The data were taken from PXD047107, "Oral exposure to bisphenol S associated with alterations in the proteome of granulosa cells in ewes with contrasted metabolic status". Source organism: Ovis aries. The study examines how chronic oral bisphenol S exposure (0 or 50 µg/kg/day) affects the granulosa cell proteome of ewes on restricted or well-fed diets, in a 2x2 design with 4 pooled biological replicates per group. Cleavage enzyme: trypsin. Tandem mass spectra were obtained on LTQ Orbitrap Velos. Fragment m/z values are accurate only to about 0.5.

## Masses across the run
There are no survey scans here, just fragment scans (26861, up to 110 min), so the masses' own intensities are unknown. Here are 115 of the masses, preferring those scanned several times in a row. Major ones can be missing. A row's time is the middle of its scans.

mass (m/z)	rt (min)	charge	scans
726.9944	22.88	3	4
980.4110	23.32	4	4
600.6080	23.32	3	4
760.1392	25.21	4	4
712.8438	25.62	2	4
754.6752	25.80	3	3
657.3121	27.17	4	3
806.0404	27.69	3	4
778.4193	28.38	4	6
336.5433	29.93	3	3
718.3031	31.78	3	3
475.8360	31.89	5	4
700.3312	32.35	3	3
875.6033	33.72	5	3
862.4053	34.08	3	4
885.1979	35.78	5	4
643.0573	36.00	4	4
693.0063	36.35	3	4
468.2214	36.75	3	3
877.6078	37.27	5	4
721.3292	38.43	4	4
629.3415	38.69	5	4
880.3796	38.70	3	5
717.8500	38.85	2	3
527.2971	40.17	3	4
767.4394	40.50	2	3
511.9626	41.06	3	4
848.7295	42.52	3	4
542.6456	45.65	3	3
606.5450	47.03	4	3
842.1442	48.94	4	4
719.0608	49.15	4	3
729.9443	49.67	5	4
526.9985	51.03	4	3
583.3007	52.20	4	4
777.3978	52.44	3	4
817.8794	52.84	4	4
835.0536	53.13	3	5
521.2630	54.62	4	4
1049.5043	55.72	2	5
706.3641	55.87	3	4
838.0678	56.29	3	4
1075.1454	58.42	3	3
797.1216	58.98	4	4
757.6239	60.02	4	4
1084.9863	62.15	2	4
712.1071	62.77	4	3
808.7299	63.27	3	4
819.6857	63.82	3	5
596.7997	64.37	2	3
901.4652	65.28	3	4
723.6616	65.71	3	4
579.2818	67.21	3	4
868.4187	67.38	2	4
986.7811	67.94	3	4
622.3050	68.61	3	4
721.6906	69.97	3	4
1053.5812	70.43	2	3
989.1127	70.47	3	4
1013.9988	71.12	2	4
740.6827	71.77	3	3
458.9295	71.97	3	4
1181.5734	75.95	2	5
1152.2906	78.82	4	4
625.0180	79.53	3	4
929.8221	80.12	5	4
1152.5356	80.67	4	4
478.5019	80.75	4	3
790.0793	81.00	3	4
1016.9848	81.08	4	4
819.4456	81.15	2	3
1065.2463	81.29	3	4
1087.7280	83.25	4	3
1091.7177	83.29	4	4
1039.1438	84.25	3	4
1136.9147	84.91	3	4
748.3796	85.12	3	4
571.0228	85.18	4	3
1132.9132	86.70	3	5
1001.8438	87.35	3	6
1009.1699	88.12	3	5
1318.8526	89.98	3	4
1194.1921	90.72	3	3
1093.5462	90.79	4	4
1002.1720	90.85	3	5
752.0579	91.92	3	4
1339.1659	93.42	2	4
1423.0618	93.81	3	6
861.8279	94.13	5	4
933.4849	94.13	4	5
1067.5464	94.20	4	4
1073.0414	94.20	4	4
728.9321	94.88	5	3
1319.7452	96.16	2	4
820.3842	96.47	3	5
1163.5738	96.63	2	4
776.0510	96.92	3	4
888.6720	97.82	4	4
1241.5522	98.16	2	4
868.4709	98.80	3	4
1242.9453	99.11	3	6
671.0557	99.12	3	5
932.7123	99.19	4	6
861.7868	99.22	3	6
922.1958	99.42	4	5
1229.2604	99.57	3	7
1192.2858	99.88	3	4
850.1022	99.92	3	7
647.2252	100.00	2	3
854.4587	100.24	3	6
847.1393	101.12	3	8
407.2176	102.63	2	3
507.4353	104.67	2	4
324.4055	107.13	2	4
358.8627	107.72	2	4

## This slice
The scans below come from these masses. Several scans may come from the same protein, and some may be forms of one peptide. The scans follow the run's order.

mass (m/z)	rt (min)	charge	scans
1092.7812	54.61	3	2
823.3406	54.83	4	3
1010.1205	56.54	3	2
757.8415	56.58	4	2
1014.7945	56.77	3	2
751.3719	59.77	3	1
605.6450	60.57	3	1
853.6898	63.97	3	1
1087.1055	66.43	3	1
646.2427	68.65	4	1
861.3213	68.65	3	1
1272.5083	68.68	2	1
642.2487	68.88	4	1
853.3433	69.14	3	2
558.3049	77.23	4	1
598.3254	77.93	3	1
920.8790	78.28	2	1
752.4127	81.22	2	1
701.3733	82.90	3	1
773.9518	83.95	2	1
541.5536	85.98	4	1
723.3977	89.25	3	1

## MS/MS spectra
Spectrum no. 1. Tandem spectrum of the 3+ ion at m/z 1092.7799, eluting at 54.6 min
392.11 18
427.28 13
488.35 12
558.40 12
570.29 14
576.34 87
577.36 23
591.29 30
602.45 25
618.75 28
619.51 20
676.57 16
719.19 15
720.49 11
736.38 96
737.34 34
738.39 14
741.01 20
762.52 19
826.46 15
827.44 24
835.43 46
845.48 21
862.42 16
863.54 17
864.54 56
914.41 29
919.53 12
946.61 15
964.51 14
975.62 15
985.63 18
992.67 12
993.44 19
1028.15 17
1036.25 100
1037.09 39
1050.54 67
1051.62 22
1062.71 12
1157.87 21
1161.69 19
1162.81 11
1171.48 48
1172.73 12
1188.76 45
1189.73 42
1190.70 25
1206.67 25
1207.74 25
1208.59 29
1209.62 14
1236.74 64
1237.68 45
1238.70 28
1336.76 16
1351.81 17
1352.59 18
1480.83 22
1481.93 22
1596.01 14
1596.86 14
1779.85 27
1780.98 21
Possible sequences:
- QQSTC(+57.02)KETGWPFC(+57.02)ADEDWGEKC(+57.02)PSGC(+57.02)R 0.99
Source protein: Fibrinogen alpha chain (FGA, A0AC11E6W8)
Annotated peaks:
b4-H2O 427.28
y5-H2O 558.40
y5 576.34
y11++ 676.57
y6 736.38
y6 M+1 737.34
y12++ 741.01
b7-NH3 845.48
b7 862.42
y7 864.54
y8-H2O or b25-H2O+++ 975.62
y8 993.44
y17++ 1036.25
y9 1050.54
y9 M+1 1051.62
y19++ 1157.87
b10 1206.67
y10 1236.74
y10 M+1 1237.68
y22++ 1336.76
y12 1480.83
y12 M+1 1481.93
b15-NH3 1779.85
b15-NH3 M+1 1780.98

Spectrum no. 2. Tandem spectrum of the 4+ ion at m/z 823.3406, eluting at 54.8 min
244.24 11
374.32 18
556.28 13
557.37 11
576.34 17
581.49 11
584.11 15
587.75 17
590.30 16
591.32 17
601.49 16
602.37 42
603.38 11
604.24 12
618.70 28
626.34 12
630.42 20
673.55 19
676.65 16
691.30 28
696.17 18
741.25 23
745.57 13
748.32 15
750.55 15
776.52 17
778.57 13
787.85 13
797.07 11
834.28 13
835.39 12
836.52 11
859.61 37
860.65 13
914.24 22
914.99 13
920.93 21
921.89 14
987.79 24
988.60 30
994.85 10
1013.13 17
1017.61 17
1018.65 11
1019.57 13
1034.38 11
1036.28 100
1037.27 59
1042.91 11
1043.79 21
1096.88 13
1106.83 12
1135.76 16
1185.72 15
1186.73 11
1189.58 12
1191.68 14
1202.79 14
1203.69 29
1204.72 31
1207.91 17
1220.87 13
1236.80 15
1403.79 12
Possible sequences:
- QQSTC(+71.04)KETGWPFC(+57.02)ADEDWGEKC(+57.02)PSGC(+57.02)R 0.35
Source protein: Fibrinogen alpha chain (FGA, A0AC11E6W8), if the peptide is right
Annotated peaks:
y5 576.34
y14++ 834.28
y15++ 914.24
y16++ 987.79
b9 1034.38
y17++ 1036.28
y20++ 1207.91

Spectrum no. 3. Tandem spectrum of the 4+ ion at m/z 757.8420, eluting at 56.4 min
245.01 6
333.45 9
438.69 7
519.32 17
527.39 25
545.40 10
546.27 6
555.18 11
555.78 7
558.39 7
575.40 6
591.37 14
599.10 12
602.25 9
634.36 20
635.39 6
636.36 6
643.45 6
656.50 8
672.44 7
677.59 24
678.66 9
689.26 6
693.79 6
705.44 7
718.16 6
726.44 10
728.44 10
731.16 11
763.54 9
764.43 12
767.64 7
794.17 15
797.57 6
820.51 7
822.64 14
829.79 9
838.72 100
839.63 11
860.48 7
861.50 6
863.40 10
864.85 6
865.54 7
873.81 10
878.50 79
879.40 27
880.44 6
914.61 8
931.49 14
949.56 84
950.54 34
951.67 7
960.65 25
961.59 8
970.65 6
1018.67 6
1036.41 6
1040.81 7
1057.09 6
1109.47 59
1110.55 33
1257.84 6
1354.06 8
Possible sequences:
- LVEKQQSTC(+57.02)KETGWPFC(+57.02)ADEDWGEK 0.99
Source protein: Fibrinogen alpha chain (FGA, A0AC11E6W8)
Annotated peaks:
y4 519.32
y9++ 555.18
b10++ 602.25
y5 634.36
y5 M+1 635.39
y11++ 677.59
b6 726.44
y6 763.54
b14++ 838.72
y7-H2O 860.48
y7 878.50
y7 M+1 879.40
b8 914.61
y8-H2O 931.49
y8 949.56
y8 M+1 950.54
b16++ 960.65
b17++ 1040.81
y9 1109.47
y9 M+1 1110.55

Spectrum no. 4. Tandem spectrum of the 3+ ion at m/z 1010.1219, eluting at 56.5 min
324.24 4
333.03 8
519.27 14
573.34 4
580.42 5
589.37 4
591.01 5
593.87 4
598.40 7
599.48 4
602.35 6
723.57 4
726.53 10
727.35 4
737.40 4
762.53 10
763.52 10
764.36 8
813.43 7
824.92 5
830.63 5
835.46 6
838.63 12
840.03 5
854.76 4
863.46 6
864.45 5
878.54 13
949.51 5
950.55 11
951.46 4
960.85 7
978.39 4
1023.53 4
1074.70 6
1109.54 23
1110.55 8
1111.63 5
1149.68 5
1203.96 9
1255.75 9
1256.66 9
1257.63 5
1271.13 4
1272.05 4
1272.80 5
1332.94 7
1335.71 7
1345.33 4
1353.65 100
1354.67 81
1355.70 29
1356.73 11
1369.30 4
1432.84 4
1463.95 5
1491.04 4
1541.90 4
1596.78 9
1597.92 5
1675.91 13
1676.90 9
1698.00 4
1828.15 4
Same neutral mass as scan 3, in a different charge state and at about the same time. The peaks in common include that scan's b6, b14++, b16++, y4, y7, y8 and y9.
Possible sequences:
- LVEKQQSTC(+57.02)KETGWPFC(+57.02)ADEDWGEK 0.99
Source protein: Fibrinogen alpha chain (FGA, A0AC11E6W8)
Annotated peaks:
b3-H2O 324.24
y4 519.27
b5-H2O 580.42
b5 598.40
b6 726.53
b6 M+1 727.35
b7 813.43
b14++ 838.63
y7 878.54
y8 949.51
b16++ 960.85
b9 1074.70
y9 1109.54
y9 M+1 1110.55
b21++ 1255.75
y21-H2O++ 1271.13
y11 1353.65
y11 M+1 1354.67
b12 1432.84
y13 1596.78
y13 M+1 1597.92
b14 1675.91
b14 M+1 1676.90

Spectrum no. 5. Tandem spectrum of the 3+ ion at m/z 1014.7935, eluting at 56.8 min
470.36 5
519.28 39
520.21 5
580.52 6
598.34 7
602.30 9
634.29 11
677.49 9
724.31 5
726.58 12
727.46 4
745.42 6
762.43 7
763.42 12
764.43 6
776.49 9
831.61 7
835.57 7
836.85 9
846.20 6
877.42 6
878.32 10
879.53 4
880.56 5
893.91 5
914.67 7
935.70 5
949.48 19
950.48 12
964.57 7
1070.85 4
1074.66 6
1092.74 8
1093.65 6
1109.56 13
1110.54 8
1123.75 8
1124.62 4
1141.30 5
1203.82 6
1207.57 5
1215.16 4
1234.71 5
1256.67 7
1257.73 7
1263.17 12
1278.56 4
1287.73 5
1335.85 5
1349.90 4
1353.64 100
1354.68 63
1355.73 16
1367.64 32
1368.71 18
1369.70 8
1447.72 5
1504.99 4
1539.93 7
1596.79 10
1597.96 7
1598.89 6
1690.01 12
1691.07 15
Relative to scan 4, the neutral mass is about 14.01 Da heavier. Recurring here: scan 4's b6, b9, y4, y7, y8, y9, y11 and y13. Moved by the same mass: that scan's b14 to 1690.01.
Possible sequences:
- LVEKQQSTC(+57.02)KE(+14.02)TGWPFC(+57.02)ADEDWGEK 0.70
- LVEKQQSTC(+57.02)K(+14.02)ETGWPFC(+57.02)ADEDWGEK 0.15
Source protein: Fibrinogen alpha chain (FGA, A0AC11E6W8)
Annotated peaks, assuming the first:
b4 470.36
y4 519.28
y4 M+1 520.21
b5-H2O 580.52
b5 598.34
b10++ 602.30
y5 634.29
y11++ 677.49
b6 726.58
b6 M+1 727.46
y6-H2O 745.42
y6 763.42
y6 M+1 764.43
y7 878.32
b8 914.67
y8 949.48
y8 M+1 950.48
b9 1074.66
y9 1109.56
y9 M+1 1110.54
y10 1256.67
y10 M+1 1257.73
y11 1353.64
y11 M+1 1354.68
y13 1596.79
y13 M+1 1597.96
b14 1690.01
b14 M+1 1691.07

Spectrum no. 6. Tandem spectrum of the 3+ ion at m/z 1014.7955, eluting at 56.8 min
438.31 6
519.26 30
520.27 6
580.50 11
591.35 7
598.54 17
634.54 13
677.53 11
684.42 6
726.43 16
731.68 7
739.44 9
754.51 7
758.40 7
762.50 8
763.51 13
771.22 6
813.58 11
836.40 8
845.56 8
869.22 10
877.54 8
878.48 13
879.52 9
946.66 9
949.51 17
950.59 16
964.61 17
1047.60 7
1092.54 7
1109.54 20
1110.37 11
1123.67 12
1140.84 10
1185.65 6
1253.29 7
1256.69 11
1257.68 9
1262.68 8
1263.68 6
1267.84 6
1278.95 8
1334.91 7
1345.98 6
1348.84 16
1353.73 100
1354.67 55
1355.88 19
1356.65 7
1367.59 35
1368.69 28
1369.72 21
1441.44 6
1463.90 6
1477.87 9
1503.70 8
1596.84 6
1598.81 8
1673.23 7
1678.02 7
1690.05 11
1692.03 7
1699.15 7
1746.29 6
Relative to scan 4, this peptide measures about 14.02 Da heavier. Shared peaks include scan 4's b6, b7, y4, y7, y8, y9, y11 and y13. Shifted by that mass, divided by the ion's charge: scan 4's b14 to 1690.05, b14++ to 845.56, b21++ to 1262.68.
Possible sequences:
- LVEKQQSTC(+71.04)KETGWPFC(+57.02)ADEDWGEK 0.60
Source protein: Fibrinogen alpha chain (FGA, A0AC11E6W8), if the peptide is right
Annotated peaks:
y4 519.26
y4 M+1 520.27
b5-H2O 580.50
b5 598.54
y5 634.54
y11++ 677.53
b6 726.43
y6 763.51
b7 813.58
b14++ 845.56
y7 878.48
y7 M+1 879.52
y8 949.51
b17++ 1047.60
y9-NH3 1092.54
y9 1109.54
y9 M+1 1110.37
b19++ 1140.84
y10 1256.69
y10 M+1 1257.68
b21++ 1262.68
y11 1353.73
y11 M+1 1354.67
y13 1596.84
b14 1690.05

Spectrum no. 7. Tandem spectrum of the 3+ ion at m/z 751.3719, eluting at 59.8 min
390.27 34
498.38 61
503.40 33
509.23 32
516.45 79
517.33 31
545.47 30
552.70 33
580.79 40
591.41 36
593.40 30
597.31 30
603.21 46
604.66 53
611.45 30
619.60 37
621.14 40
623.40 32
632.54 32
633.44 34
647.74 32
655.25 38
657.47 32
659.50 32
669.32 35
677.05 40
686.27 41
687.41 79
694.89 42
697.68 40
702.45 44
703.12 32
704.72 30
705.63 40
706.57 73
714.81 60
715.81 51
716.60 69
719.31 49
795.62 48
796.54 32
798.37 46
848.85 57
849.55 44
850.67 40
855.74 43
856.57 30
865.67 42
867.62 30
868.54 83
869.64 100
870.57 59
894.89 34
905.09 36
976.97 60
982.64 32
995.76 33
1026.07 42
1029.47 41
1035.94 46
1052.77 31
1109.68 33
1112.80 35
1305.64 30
Possible sequences: no reliable match

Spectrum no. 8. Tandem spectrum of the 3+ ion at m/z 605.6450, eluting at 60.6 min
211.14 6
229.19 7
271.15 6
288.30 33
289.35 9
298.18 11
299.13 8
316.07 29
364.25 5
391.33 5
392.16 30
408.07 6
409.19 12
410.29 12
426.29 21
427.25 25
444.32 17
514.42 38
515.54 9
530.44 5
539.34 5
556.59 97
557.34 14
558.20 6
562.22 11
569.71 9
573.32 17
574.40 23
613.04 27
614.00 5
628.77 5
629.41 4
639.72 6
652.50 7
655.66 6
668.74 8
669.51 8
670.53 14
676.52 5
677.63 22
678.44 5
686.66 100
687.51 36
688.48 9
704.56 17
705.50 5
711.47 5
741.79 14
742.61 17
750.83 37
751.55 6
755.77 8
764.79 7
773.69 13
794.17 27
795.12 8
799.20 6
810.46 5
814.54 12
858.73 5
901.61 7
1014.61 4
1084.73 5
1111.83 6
Possible sequences:
- GGNSQFLPLSHYPEIR 0.99
Source protein: Abhydrolase domain containing 11 (ABHD11, A0AC11C9R9)
Annotated peaks:
b3-H2O 211.14
b3 229.19
y2 288.30
b4-H2O 298.18
y6++ 408.07
y10+++ 409.19
b5-H2O 426.29
b5-NH3 427.25
b5 444.32
y4 514.42
y4 M+1 515.54
y9++ 556.59
b11++ 569.71
b6-H2O 573.32
b6-NH3 574.40
y10++ 613.04
y11-H2O++ or y5 677.63
y11++ 686.66
b7 704.56
b7 M+1 705.50
y12++ 750.83
y13++ 794.17
y6 814.54
y7 901.61
y8 1014.61
y9 1111.83

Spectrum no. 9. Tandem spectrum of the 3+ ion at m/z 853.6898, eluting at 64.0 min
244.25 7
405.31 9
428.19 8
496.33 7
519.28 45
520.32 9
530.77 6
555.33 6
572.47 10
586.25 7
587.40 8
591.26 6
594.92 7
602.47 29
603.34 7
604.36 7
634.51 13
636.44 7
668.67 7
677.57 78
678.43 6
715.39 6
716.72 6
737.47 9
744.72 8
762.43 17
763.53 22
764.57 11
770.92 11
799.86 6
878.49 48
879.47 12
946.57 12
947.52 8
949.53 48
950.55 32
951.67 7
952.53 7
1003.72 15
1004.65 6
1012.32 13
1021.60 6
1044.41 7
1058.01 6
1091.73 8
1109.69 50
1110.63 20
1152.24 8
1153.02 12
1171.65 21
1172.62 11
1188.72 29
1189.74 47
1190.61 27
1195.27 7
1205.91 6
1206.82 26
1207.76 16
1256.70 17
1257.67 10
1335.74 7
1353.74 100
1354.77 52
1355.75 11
Relative to scan 3, the neutral mass is about 469.29 Da lighter. Recurring here: scan 3's y4, y5, y6, y7, y8, y9, y9++ and y11++.
Possible sequences:
- QQSTC(+57.02)KETGWPFC(+57.02)ADEDWGEK 0.99
Source protein: Fibrinogen alpha chain (FGA, A0AC11E6W8)
Annotated peaks:
y4 519.28
y4 M+1 520.32
y9++ 555.33
b5-H2O 587.40
b10-H2O++ 594.92
y5 634.51
y11++ 677.57
y6 763.53
y6 M+1 764.57
y7 878.49
y7 M+1 879.47
b8-NH3 946.57
b8-NH3 M+1 947.52
y8 949.53
y8 M+1 950.55
b17-H2O++ 1012.32
y17++ 1058.01
y9 1109.69
y9 M+1 1110.63
y19++ 1152.24
b10-H2O 1188.72
y10 1256.70
y10 M+1 1257.67
y11-H2O 1335.74
y11 1353.74
y11 M+1 1354.77

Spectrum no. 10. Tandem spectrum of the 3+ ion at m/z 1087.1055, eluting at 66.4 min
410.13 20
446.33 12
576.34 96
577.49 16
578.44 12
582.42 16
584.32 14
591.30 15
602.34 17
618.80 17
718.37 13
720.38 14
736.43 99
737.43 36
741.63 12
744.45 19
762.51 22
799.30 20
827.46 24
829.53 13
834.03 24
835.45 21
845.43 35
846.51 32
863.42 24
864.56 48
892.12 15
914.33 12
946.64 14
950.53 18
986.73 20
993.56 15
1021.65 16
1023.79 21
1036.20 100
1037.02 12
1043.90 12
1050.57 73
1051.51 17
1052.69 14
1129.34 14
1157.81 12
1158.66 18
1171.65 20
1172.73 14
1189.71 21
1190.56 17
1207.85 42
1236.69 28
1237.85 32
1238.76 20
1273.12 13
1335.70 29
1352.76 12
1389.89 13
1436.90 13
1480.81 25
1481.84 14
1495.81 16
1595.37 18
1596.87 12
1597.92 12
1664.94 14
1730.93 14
Against scan 1, this peptide measures about 17.02 Da lighter. Shared peaks include that scan's y6, y7, y8, y9, y10, y12, y17++ and y19++. Moved by the same mass: scan 1's b7 to 845.43.
Possible sequences:
- (-17.03)-QQSTC(+57.02)KETGWPFC(+57.02)ADEDWGEKC(+57.02)PSGC(+57.02)R 0.99
Source protein: Fibrinogen alpha chain (FGA, A0AC11E6W8)
Annotated peaks:
y5 576.34
y5 M+1 577.49
y6-H2O 718.37
y6 736.43
y6 M+1 737.43
b7-H2O 827.46
y14++ 834.03
b7 845.43
y7 864.56
y15++ 914.33
y8 993.56
y17++ 1036.20
y9 1050.57
y9 M+1 1051.51
y18++ 1129.34
y19++ 1157.81
b10-H2O 1171.65
b10-H2O M+1 1172.73
b10 or b20-H2O++ 1189.71
y20++ 1207.85
y10 1236.69
y12 1480.81
y12 M+1 1481.84
b14 1664.94

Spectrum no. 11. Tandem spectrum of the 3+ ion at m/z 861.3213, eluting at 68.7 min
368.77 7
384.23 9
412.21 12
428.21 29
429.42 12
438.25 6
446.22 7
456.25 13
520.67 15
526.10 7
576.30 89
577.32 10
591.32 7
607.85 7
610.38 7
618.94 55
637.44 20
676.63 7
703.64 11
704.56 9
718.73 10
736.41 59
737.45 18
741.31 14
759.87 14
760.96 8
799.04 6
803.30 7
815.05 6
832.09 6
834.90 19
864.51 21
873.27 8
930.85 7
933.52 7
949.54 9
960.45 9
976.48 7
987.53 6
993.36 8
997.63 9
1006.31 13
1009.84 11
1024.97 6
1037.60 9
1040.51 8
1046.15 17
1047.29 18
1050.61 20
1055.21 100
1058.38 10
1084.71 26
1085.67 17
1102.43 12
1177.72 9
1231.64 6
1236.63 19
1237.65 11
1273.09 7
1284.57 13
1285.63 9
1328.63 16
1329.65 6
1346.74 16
Compared with scan 1, this peptide measures about 694.38 Da lighter. Recurring here: scan 1's y5, y6, y7, y9, y10 and y11++.
Possible sequences:
- ETGWPFC(+57.02)ADEDWGEKC(+57.02)PSGC(+57.02)R and a calcium ion in place of two protons (+37.947 Da), position not fixed by the fragments 0.90
Source protein: Fibrinogen alpha chain (FGA, A0AC11E6W8)
Annotated peaks:
y6++ 368.77
b4-H2O 456.25
y5 576.30
y5 M+1 577.32
y10++ 618.94
y11++ 676.63
y6 736.41
y6 M+1 737.45
y7 864.51
b8 949.54
y8-NH3 976.48
y16-H2O++ 997.63
y17-H2O++ 1046.15
y9 1050.61
y17++ 1055.21
b9 1102.43
b10 1231.64
y10 1236.63
y10 M+1 1237.65

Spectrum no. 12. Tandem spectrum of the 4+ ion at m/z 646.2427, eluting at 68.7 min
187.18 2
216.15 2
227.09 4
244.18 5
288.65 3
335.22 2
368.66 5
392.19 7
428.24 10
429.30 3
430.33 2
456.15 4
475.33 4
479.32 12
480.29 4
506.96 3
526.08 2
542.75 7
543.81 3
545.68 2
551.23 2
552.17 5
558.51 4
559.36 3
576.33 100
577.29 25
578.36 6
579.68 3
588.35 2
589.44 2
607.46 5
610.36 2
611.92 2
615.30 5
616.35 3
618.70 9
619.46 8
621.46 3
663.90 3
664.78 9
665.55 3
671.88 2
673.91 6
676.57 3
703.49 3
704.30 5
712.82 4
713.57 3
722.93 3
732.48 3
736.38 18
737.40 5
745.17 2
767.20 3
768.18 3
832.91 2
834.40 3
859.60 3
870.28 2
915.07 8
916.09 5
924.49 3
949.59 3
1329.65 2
Same neutral mass as scan 11, in a different charge state and at about the same time. Shared peaks include scan 11's b8, y5, y6, y10++ and y11++.
Possible sequences:
- ETGWPFC(+57.02)ADEDWGEKC(+57.02)PSGC(+57.02)R plus a calcium ion in place of two protons (+37.947 Da), site not determined 0.90
Source protein: Fibrinogen alpha chain (FGA, A0AC11E6W8)
Annotated peaks:
y2 335.22
y3 392.19
y4 479.32
y4 M+1 480.29
y5 576.33
y5 M+1 577.29
y10++ 618.70
b11-H2O++ 664.78
b11++ 673.91
y11++ 676.57
y6 736.38
y6 M+1 737.40
b8 949.59

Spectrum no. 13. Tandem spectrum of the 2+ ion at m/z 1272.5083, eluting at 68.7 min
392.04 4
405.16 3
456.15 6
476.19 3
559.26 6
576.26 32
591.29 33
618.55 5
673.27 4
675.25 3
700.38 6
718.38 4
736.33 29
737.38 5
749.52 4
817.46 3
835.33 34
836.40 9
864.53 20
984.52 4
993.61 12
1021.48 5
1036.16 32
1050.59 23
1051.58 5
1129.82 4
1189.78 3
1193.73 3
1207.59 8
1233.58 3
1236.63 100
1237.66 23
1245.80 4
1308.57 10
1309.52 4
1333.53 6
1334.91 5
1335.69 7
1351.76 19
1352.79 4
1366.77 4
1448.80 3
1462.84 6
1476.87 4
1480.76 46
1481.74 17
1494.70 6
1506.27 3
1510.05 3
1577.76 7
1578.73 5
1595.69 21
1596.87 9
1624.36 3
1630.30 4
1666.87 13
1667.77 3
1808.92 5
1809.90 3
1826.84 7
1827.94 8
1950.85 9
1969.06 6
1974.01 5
Compared with scan 11, the neutral mass is about 37.94 Da lighter. Recurring here: scan 11's y5, y6, y7, y9 and y10. Shifted by that mass, divided by the ion's charge: scan 11's b10 to 1193.73, y17++ to 1036.16.
Possible sequences:
- ETGWPFC(+57.02)ADEDWGEKC(+57.02)PSGC(+57.02)R 0.99
Source protein: Fibrinogen alpha chain (FGA, A0AC11E6W8)
Annotated peaks:
y5 576.26
b6-H2O 700.38
y6 736.33
y6 M+1 737.38
y7 864.53
y8 993.61
y17++ 1036.16
y9 1050.59
y9 M+1 1051.58
b10 1193.73
y10 1236.63
y10 M+1 1237.66
b11 1308.57
b11 M+1 1309.52
y11 1351.76
y11 M+1 1352.79
y12-H2O 1462.84
y12 1480.76
y12 M+1 1481.74
b12 1494.70
y13-H2O 1577.76
y13 1595.69
y13 M+1 1596.87
y14 1666.87
y14 M+1 1667.77
b15 1808.92
y15 1826.84
y15 M+1 1827.94
b16-H2O 1950.85
y16 1974.01

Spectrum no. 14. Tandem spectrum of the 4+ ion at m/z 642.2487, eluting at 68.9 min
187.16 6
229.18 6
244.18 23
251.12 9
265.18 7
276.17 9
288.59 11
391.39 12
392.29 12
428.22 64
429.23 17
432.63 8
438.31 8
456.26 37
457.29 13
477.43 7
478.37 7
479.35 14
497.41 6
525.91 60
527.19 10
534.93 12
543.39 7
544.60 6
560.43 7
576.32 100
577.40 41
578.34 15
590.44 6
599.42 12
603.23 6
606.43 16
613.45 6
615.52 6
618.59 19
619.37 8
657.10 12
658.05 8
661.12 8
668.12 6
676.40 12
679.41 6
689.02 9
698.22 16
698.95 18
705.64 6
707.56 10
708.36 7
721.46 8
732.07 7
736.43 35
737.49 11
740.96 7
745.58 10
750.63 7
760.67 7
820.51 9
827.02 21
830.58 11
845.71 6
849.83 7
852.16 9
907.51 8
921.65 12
Compared with scan 12, the neutral mass is about 15.98 Da lighter. Recurring here: that scan's y3, y4, y5, y6 and y11++.
Possible sequences:
- ETGWPFC(+57.02)ADEDWGEKC(+57.02)PSGC(+57.02)R, carrying a sodium ion in place of a proton (+21.982 Da) at an undetermined site 0.90
Source protein: Fibrinogen alpha chain (FGA, A0AC11E6W8)
Annotated peaks:
y3 392.29
b4-H2O 456.26
b4-H2O M+1 457.29
y4 479.35
y8++ 497.41
y9++ 525.91
a5 543.39
y5 576.32
y5 M+1 577.40
b10-H2O++ 599.42
y11++ 676.40
y6 736.43
y6 M+1 737.49
y12++ 740.96
b14++ 852.16

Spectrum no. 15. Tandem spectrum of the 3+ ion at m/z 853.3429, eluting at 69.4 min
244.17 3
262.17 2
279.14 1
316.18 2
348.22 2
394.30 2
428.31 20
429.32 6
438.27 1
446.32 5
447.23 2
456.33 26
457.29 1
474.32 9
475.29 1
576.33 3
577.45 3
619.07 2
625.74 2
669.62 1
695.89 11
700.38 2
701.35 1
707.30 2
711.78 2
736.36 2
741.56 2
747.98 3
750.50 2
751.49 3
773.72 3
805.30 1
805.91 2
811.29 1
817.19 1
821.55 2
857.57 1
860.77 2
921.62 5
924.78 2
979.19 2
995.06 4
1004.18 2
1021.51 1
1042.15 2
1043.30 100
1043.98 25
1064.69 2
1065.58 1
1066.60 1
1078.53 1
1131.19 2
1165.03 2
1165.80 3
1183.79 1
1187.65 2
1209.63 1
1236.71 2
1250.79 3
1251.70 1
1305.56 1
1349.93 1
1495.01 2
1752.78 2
Possible sequences:
- ETGWPFC(+57.02)ADEDWGE(+14.02)KC(+57.02)PSGC(+57.02)R 0.15
- ETGWPFC(+57.02)ADE(+14.02)DWGEKC(+57.02)PSGC(+57.02)R 0.10
- ETGWPFC(+57.02)ADED(+14.02)WGEKC(+57.02)PSGC(+57.02)R 0.05
Source protein: Fibrinogen alpha chain (FGA, A0AC11E6W8), if the peptide is right
Annotated peaks, assuming the first:
a4 446.32
b4-H2O or y11+++ 456.33
b4 474.32
b4 M+1 475.29
y5 576.33
y17+++ 695.89
y6 736.36
y17++ 1043.30
y10 1250.79
y10 M+1 1251.70

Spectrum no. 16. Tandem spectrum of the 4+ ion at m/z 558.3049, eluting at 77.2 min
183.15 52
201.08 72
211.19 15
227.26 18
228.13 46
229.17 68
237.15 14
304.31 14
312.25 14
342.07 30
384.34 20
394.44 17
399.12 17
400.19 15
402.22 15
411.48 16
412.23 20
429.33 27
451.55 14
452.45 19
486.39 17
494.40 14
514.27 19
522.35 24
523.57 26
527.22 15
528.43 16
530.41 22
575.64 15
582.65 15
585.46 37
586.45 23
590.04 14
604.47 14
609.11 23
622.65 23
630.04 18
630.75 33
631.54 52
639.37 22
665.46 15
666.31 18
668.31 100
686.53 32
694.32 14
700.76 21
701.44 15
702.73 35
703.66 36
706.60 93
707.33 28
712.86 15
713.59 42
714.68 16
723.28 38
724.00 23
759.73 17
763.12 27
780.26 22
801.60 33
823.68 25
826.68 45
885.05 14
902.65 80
Possible sequences:
- IDISGVKIPEYLTDTYFKK 0.99
Source protein: Uncharacterized protein (RPL6, A0AC11C3S0)
Annotated peaks:
b2-H2O 211.19
b2 229.17
b4 429.33
b5 486.39
b10++ 527.22
y4 or b6 585.46
y9++ 590.04
y16+++ 630.75
y17+++ 668.31
y5 686.53
y18+++ or b13-H2O++ 706.60
b7 713.59
b7 M+1 714.68
y12++ 759.73
y6 801.60
y13++ or b15++ 823.68
b8 826.68
y7 902.65

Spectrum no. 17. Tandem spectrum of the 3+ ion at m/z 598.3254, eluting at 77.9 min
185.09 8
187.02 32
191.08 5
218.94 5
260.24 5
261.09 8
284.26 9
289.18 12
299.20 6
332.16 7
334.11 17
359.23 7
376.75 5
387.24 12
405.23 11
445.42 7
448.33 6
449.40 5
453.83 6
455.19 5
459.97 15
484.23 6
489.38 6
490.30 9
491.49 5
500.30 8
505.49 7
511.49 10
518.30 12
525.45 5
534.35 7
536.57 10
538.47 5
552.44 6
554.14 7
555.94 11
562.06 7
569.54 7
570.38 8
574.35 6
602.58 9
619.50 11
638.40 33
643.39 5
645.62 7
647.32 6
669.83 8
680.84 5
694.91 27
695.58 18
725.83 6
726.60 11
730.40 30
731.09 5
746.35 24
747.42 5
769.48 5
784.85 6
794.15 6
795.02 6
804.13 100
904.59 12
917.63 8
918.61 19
Possible sequences:
- SVFALTN(+0.98)GIYPHKVVF 0.85
Source protein: Uncharacterized protein (RPL6, A0AC11C3S0)
Annotated peaks:
b2 187.02
b3 334.11
b4-H2O or b8-H2O++ 387.24
b4 405.23
a5 490.30
b5-H2O 500.30
b5 518.30
b10++ 534.35
y14+++ 536.57
b6 619.50
y11++ 638.40
y12++ 694.91
y6 726.60
y13++ 730.40
y14++ 804.13
b9 904.59

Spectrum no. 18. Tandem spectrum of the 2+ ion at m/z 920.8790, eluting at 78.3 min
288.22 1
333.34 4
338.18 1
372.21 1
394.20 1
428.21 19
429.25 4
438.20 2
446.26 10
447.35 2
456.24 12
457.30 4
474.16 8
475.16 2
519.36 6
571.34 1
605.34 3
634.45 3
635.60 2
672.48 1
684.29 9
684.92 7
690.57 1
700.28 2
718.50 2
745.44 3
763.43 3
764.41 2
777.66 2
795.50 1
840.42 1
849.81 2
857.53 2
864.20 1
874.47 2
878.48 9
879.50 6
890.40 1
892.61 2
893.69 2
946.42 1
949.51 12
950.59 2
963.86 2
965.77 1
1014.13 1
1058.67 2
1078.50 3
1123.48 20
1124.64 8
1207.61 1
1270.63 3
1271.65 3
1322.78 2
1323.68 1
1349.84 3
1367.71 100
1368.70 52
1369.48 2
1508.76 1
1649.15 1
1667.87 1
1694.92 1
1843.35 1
Possible sequences: no confident match

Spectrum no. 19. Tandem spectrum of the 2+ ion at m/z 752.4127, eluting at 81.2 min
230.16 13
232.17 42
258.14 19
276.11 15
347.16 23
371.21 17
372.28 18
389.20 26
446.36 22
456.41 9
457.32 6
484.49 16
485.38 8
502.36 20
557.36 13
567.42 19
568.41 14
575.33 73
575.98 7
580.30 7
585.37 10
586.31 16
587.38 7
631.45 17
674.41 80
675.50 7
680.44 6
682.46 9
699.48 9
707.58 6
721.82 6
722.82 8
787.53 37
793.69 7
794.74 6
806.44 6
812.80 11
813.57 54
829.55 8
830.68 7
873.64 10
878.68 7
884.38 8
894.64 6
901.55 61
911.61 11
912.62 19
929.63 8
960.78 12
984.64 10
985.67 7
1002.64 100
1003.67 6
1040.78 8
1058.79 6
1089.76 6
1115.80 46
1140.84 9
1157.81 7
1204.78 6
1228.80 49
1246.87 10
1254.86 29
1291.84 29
Possible sequences:
- QFLLTNLVEVDGR 0.99
Source protein: Abhydrolase domain containing 11 (ABHD11, A0AC11C9R9)
Annotated peaks:
y2 232.17
b2-H2O 258.14
b2 276.11
y3 347.16
b3-H2O 371.21
b3-NH3 372.28
b3 389.20
y4 446.36
b4-H2O 484.49
b4 502.36
y5-H2O 557.36
y5 575.33
b5-H2O 585.37
b5-NH3 586.31
b5-NH3 M+1 587.38
y6 674.41
y6 M+1 675.50
b6-H2O 699.48
y7 787.53
b7-NH3 813.57
y8 901.55
b8-H2O 911.61
b8-NH3 912.62
b8 929.63
y9-H2O 984.64
y9 1002.64
y9 M+1 1003.67
b9-H2O 1040.78
b9 1058.79
y10 1115.80
b10 1157.81
y11 1228.80
b11-H2O 1254.86

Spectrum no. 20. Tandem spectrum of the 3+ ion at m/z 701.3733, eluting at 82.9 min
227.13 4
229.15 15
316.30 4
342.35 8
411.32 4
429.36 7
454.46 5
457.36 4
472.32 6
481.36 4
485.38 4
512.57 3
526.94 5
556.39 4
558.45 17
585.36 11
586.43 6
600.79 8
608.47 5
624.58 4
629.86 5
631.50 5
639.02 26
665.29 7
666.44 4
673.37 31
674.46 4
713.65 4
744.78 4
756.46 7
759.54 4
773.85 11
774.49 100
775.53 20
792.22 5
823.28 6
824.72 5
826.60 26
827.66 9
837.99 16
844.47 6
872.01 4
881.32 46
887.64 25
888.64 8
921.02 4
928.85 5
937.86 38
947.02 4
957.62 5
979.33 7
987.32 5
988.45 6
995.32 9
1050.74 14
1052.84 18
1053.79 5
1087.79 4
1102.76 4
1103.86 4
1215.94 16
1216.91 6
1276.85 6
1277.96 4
Compared with scan 16, the neutral mass is about 128.09 Da lighter. Shared peaks include that scan's b2, b4, b7, b8 and b10++. Shifted by that mass: that scan's y5 to 558.45 (y4 here), y6 to 673.37 (y5 here), y7 to 774.49 (y6 here).
Possible sequences:
- IDISGVKIPEYLTDTYFK 0.99
Source protein: Uncharacterized protein (RPL6, A0AC11C3S0)
Annotated peaks:
b2 229.15
b3 342.35
b4-H2O 411.32
b4 429.36
y3 457.36
b10++ 526.94
y4 558.45
b6 585.36
b6 M+1 586.43
b11++ 608.47
y10++ 639.02
b12++ 665.29
y5 673.37
y5 M+1 674.46
b7 713.65
y6-H2O 756.46
y12++ 759.54
y6 774.49
y6 M+1 775.53
b8 826.60
b8 M+1 827.66
y15++ 881.32
y7 887.64
y7 M+1 888.64
y16++ 937.86
y17++ 995.32
y8 1050.74
b10 1052.84
b10 M+1 1053.79
b11 1215.94
b11 M+1 1216.91
y10 1276.85
y10 M+1 1277.96

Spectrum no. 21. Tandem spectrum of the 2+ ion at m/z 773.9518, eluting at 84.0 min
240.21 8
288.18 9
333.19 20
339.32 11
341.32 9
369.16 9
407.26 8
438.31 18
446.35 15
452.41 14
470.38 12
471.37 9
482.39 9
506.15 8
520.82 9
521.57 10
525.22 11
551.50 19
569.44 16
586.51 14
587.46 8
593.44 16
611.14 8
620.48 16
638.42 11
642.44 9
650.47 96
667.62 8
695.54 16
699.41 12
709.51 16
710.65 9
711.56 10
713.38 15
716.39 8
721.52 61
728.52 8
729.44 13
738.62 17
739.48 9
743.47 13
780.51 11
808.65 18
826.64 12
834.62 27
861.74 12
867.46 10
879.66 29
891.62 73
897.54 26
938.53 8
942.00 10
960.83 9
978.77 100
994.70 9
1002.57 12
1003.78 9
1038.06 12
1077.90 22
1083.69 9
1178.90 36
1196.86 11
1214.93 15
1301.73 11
Possible sequences:
- VGVITVSGLAGFISAR 0.99
Source protein: Apolipoprotein O like (APOOL, A0AC11CBR8)
Annotated peaks:
y3 333.19
a4 341.32
b4 369.16
y4 446.35
b5-H2O 452.41
b5 470.38
b6-H2O 551.50
b6 569.44
y5 593.44
b7-H2O 638.42
y6 650.47
b8-H2O 695.54
b8 713.38
y7 721.52
b9-H2O 808.65
b9 826.64
y8 834.62
b10-H2O 879.66
y9 891.62
b10 897.54
y10 978.77
y11 1077.90
b12-H2O 1083.69
y12 1178.90
b13-H2O 1196.86
b13 1214.93
b14 1301.73

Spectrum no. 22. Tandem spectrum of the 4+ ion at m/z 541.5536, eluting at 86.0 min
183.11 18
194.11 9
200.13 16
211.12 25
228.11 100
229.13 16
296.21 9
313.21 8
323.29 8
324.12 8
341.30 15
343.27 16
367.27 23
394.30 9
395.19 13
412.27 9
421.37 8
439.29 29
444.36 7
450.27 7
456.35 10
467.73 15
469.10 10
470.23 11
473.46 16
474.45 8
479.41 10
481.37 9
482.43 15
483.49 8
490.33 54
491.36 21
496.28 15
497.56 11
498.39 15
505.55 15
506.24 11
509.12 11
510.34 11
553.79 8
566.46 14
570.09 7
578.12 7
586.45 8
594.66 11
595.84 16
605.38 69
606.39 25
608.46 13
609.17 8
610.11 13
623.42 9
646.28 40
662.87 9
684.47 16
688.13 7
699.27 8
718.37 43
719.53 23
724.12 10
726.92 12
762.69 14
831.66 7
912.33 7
Possible sequences:
- LNLDALAQHLDKILDFPAR 0.99
Source protein: Abhydrolase domain containing 11 (ABHD11, A0AC11C9R9)
Annotated peaks:
b2-NH3 211.12
b2 228.11
b3-H2O 323.29
b3 341.30
y3 343.27
b4 456.35
y4 490.33
y4 M+1 491.36
y15+++ 570.09
y10++ 594.66
y5 605.38
y5 M+1 606.39
b6-NH3 623.42
y17+++ 646.28
y11++ 662.87
y6 718.37
y6 M+1 719.53
y12++ 726.92
y13++ 762.69
y7 831.66
y16++ 912.33

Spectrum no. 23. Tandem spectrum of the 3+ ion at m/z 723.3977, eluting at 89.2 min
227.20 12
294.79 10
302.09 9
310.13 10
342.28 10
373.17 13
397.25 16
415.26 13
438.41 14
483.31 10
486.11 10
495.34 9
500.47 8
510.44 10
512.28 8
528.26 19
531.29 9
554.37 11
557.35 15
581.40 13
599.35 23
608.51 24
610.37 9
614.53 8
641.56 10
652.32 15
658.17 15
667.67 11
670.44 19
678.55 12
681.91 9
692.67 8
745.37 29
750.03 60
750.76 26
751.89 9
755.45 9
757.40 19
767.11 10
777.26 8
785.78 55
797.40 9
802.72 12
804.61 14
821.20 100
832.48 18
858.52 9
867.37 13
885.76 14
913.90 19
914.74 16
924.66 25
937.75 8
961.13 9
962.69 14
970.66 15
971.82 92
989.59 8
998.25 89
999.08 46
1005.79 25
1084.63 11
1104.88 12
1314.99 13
Possible sequences:
- LLDGEAASPPLVFLHGLFGSK 0.99
Source protein: Abhydrolase domain containing 11 (ABHD11, A0AC11C9R9)
Annotated peaks:
b2 227.20
b3 342.28
y4 438.41
b5 528.26
b6-H2O 581.40
b6 599.35
y6 608.51
b7-H2O 652.32
y12++ 658.17
b7 670.44
y7 745.37
y14++ 750.03
b8 757.40
y15++ 785.78
y16++ 821.20
y8 858.52
y17++ 885.76
y18++ 913.90
y19++ 971.82
y9 1005.79
y12 1314.99

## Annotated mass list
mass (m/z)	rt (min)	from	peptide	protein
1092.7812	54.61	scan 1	QQSTC(+57.02)KETGWPFC(+57.02)ADEDWGEKC(+57.02)PSGC(+57.02)R	FGA
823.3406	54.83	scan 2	QQSTC(+71.04)KETGWPFC(+57.02)ADEDWGEKC(+57.02)PSGC(+57.02)R (only a guess)	FGA, if the peptide is right
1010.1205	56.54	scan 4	LVEKQQSTC(+57.02)KETGWPFC(+57.02)ADEDWGEK	FGA
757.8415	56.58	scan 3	LVEKQQSTC(+57.02)KETGWPFC(+57.02)ADEDWGEK	FGA
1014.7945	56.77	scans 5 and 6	LVEKQQSTC(+57.02)KE(+14.02)TGWPFC(+57.02)ADEDWGEK (site uncertain)	FGA
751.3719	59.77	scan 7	unknown	-
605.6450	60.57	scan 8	GGNSQFLPLSHYPEIR	ABHD11
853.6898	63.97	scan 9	QQSTC(+57.02)KETGWPFC(+57.02)ADEDWGEK	FGA
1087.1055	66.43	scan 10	(-17.03)-QQSTC(+57.02)KETGWPFC(+57.02)ADEDWGEKC(+57.02)PSGC(+57.02)R	FGA
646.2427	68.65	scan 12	ETGWPFC(+57.02)ADEDWGEKC(+57.02)PSGC(+57.02)R with a calcium ion in place of two protons (+37.947 Da) (unlocalised)	FGA
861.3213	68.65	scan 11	ETGWPFC(+57.02)ADEDWGEKC(+57.02)PSGC(+57.02)R with a calcium ion in place of two protons (+37.947 Da) (unlocalised)	FGA
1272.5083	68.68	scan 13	ETGWPFC(+57.02)ADEDWGEKC(+57.02)PSGC(+57.02)R	FGA
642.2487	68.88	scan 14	ETGWPFC(+57.02)ADEDWGEKC(+57.02)PSGC(+57.02)R, carrying a sodium ion in place of a proton (+21.982 Da) at an undetermined site	FGA
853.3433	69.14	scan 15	ETGWPFC(+57.02)ADEDWGE(+14.02)KC(+57.02)PSGC(+57.02)R (only a guess)	FGA, if the peptide is right
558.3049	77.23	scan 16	IDISGVKIPEYLTDTYFKK	RPL6
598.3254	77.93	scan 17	SVFALTN(+0.98)GIYPHKVVF	RPL6
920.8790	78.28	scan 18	unknown	-
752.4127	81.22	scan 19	QFLLTNLVEVDGR	ABHD11
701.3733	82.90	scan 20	IDISGVKIPEYLTDTYFK	RPL6
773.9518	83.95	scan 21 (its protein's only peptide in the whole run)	VGVITVSGLAGFISAR	APOOL (rests on one peptide)
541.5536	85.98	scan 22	LNLDALAQHLDKILDFPAR	ABHD11
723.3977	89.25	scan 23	LLDGEAASPPLVFLHGLFGSK	ABHD11

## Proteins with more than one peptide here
- Scans 1, 3, 4, 5, 9, 10, 11, 12, 13 and 14: 4 peptides of Fibrinogen alpha chain (FGA, A0AC11E6W8). These scans cover residues 68-98 of its 864 residues. Scans 2, 6 and 15 may belong here too.
- Scans 8, 19, 22 and 23: 4 peptides of Abhydrolase domain containing 11 (ABHD11, A0AC11C9R9). These scans cover residues 79-99, 237-249, 254-272 and 285-300 of its 335 residues.
- Scans 16, 17 and 20: 3 peptides of Uncharacterized protein (RPL6, A0AC11C3S0). These scans cover residues 202-220 and 274-289 of its 289 residues.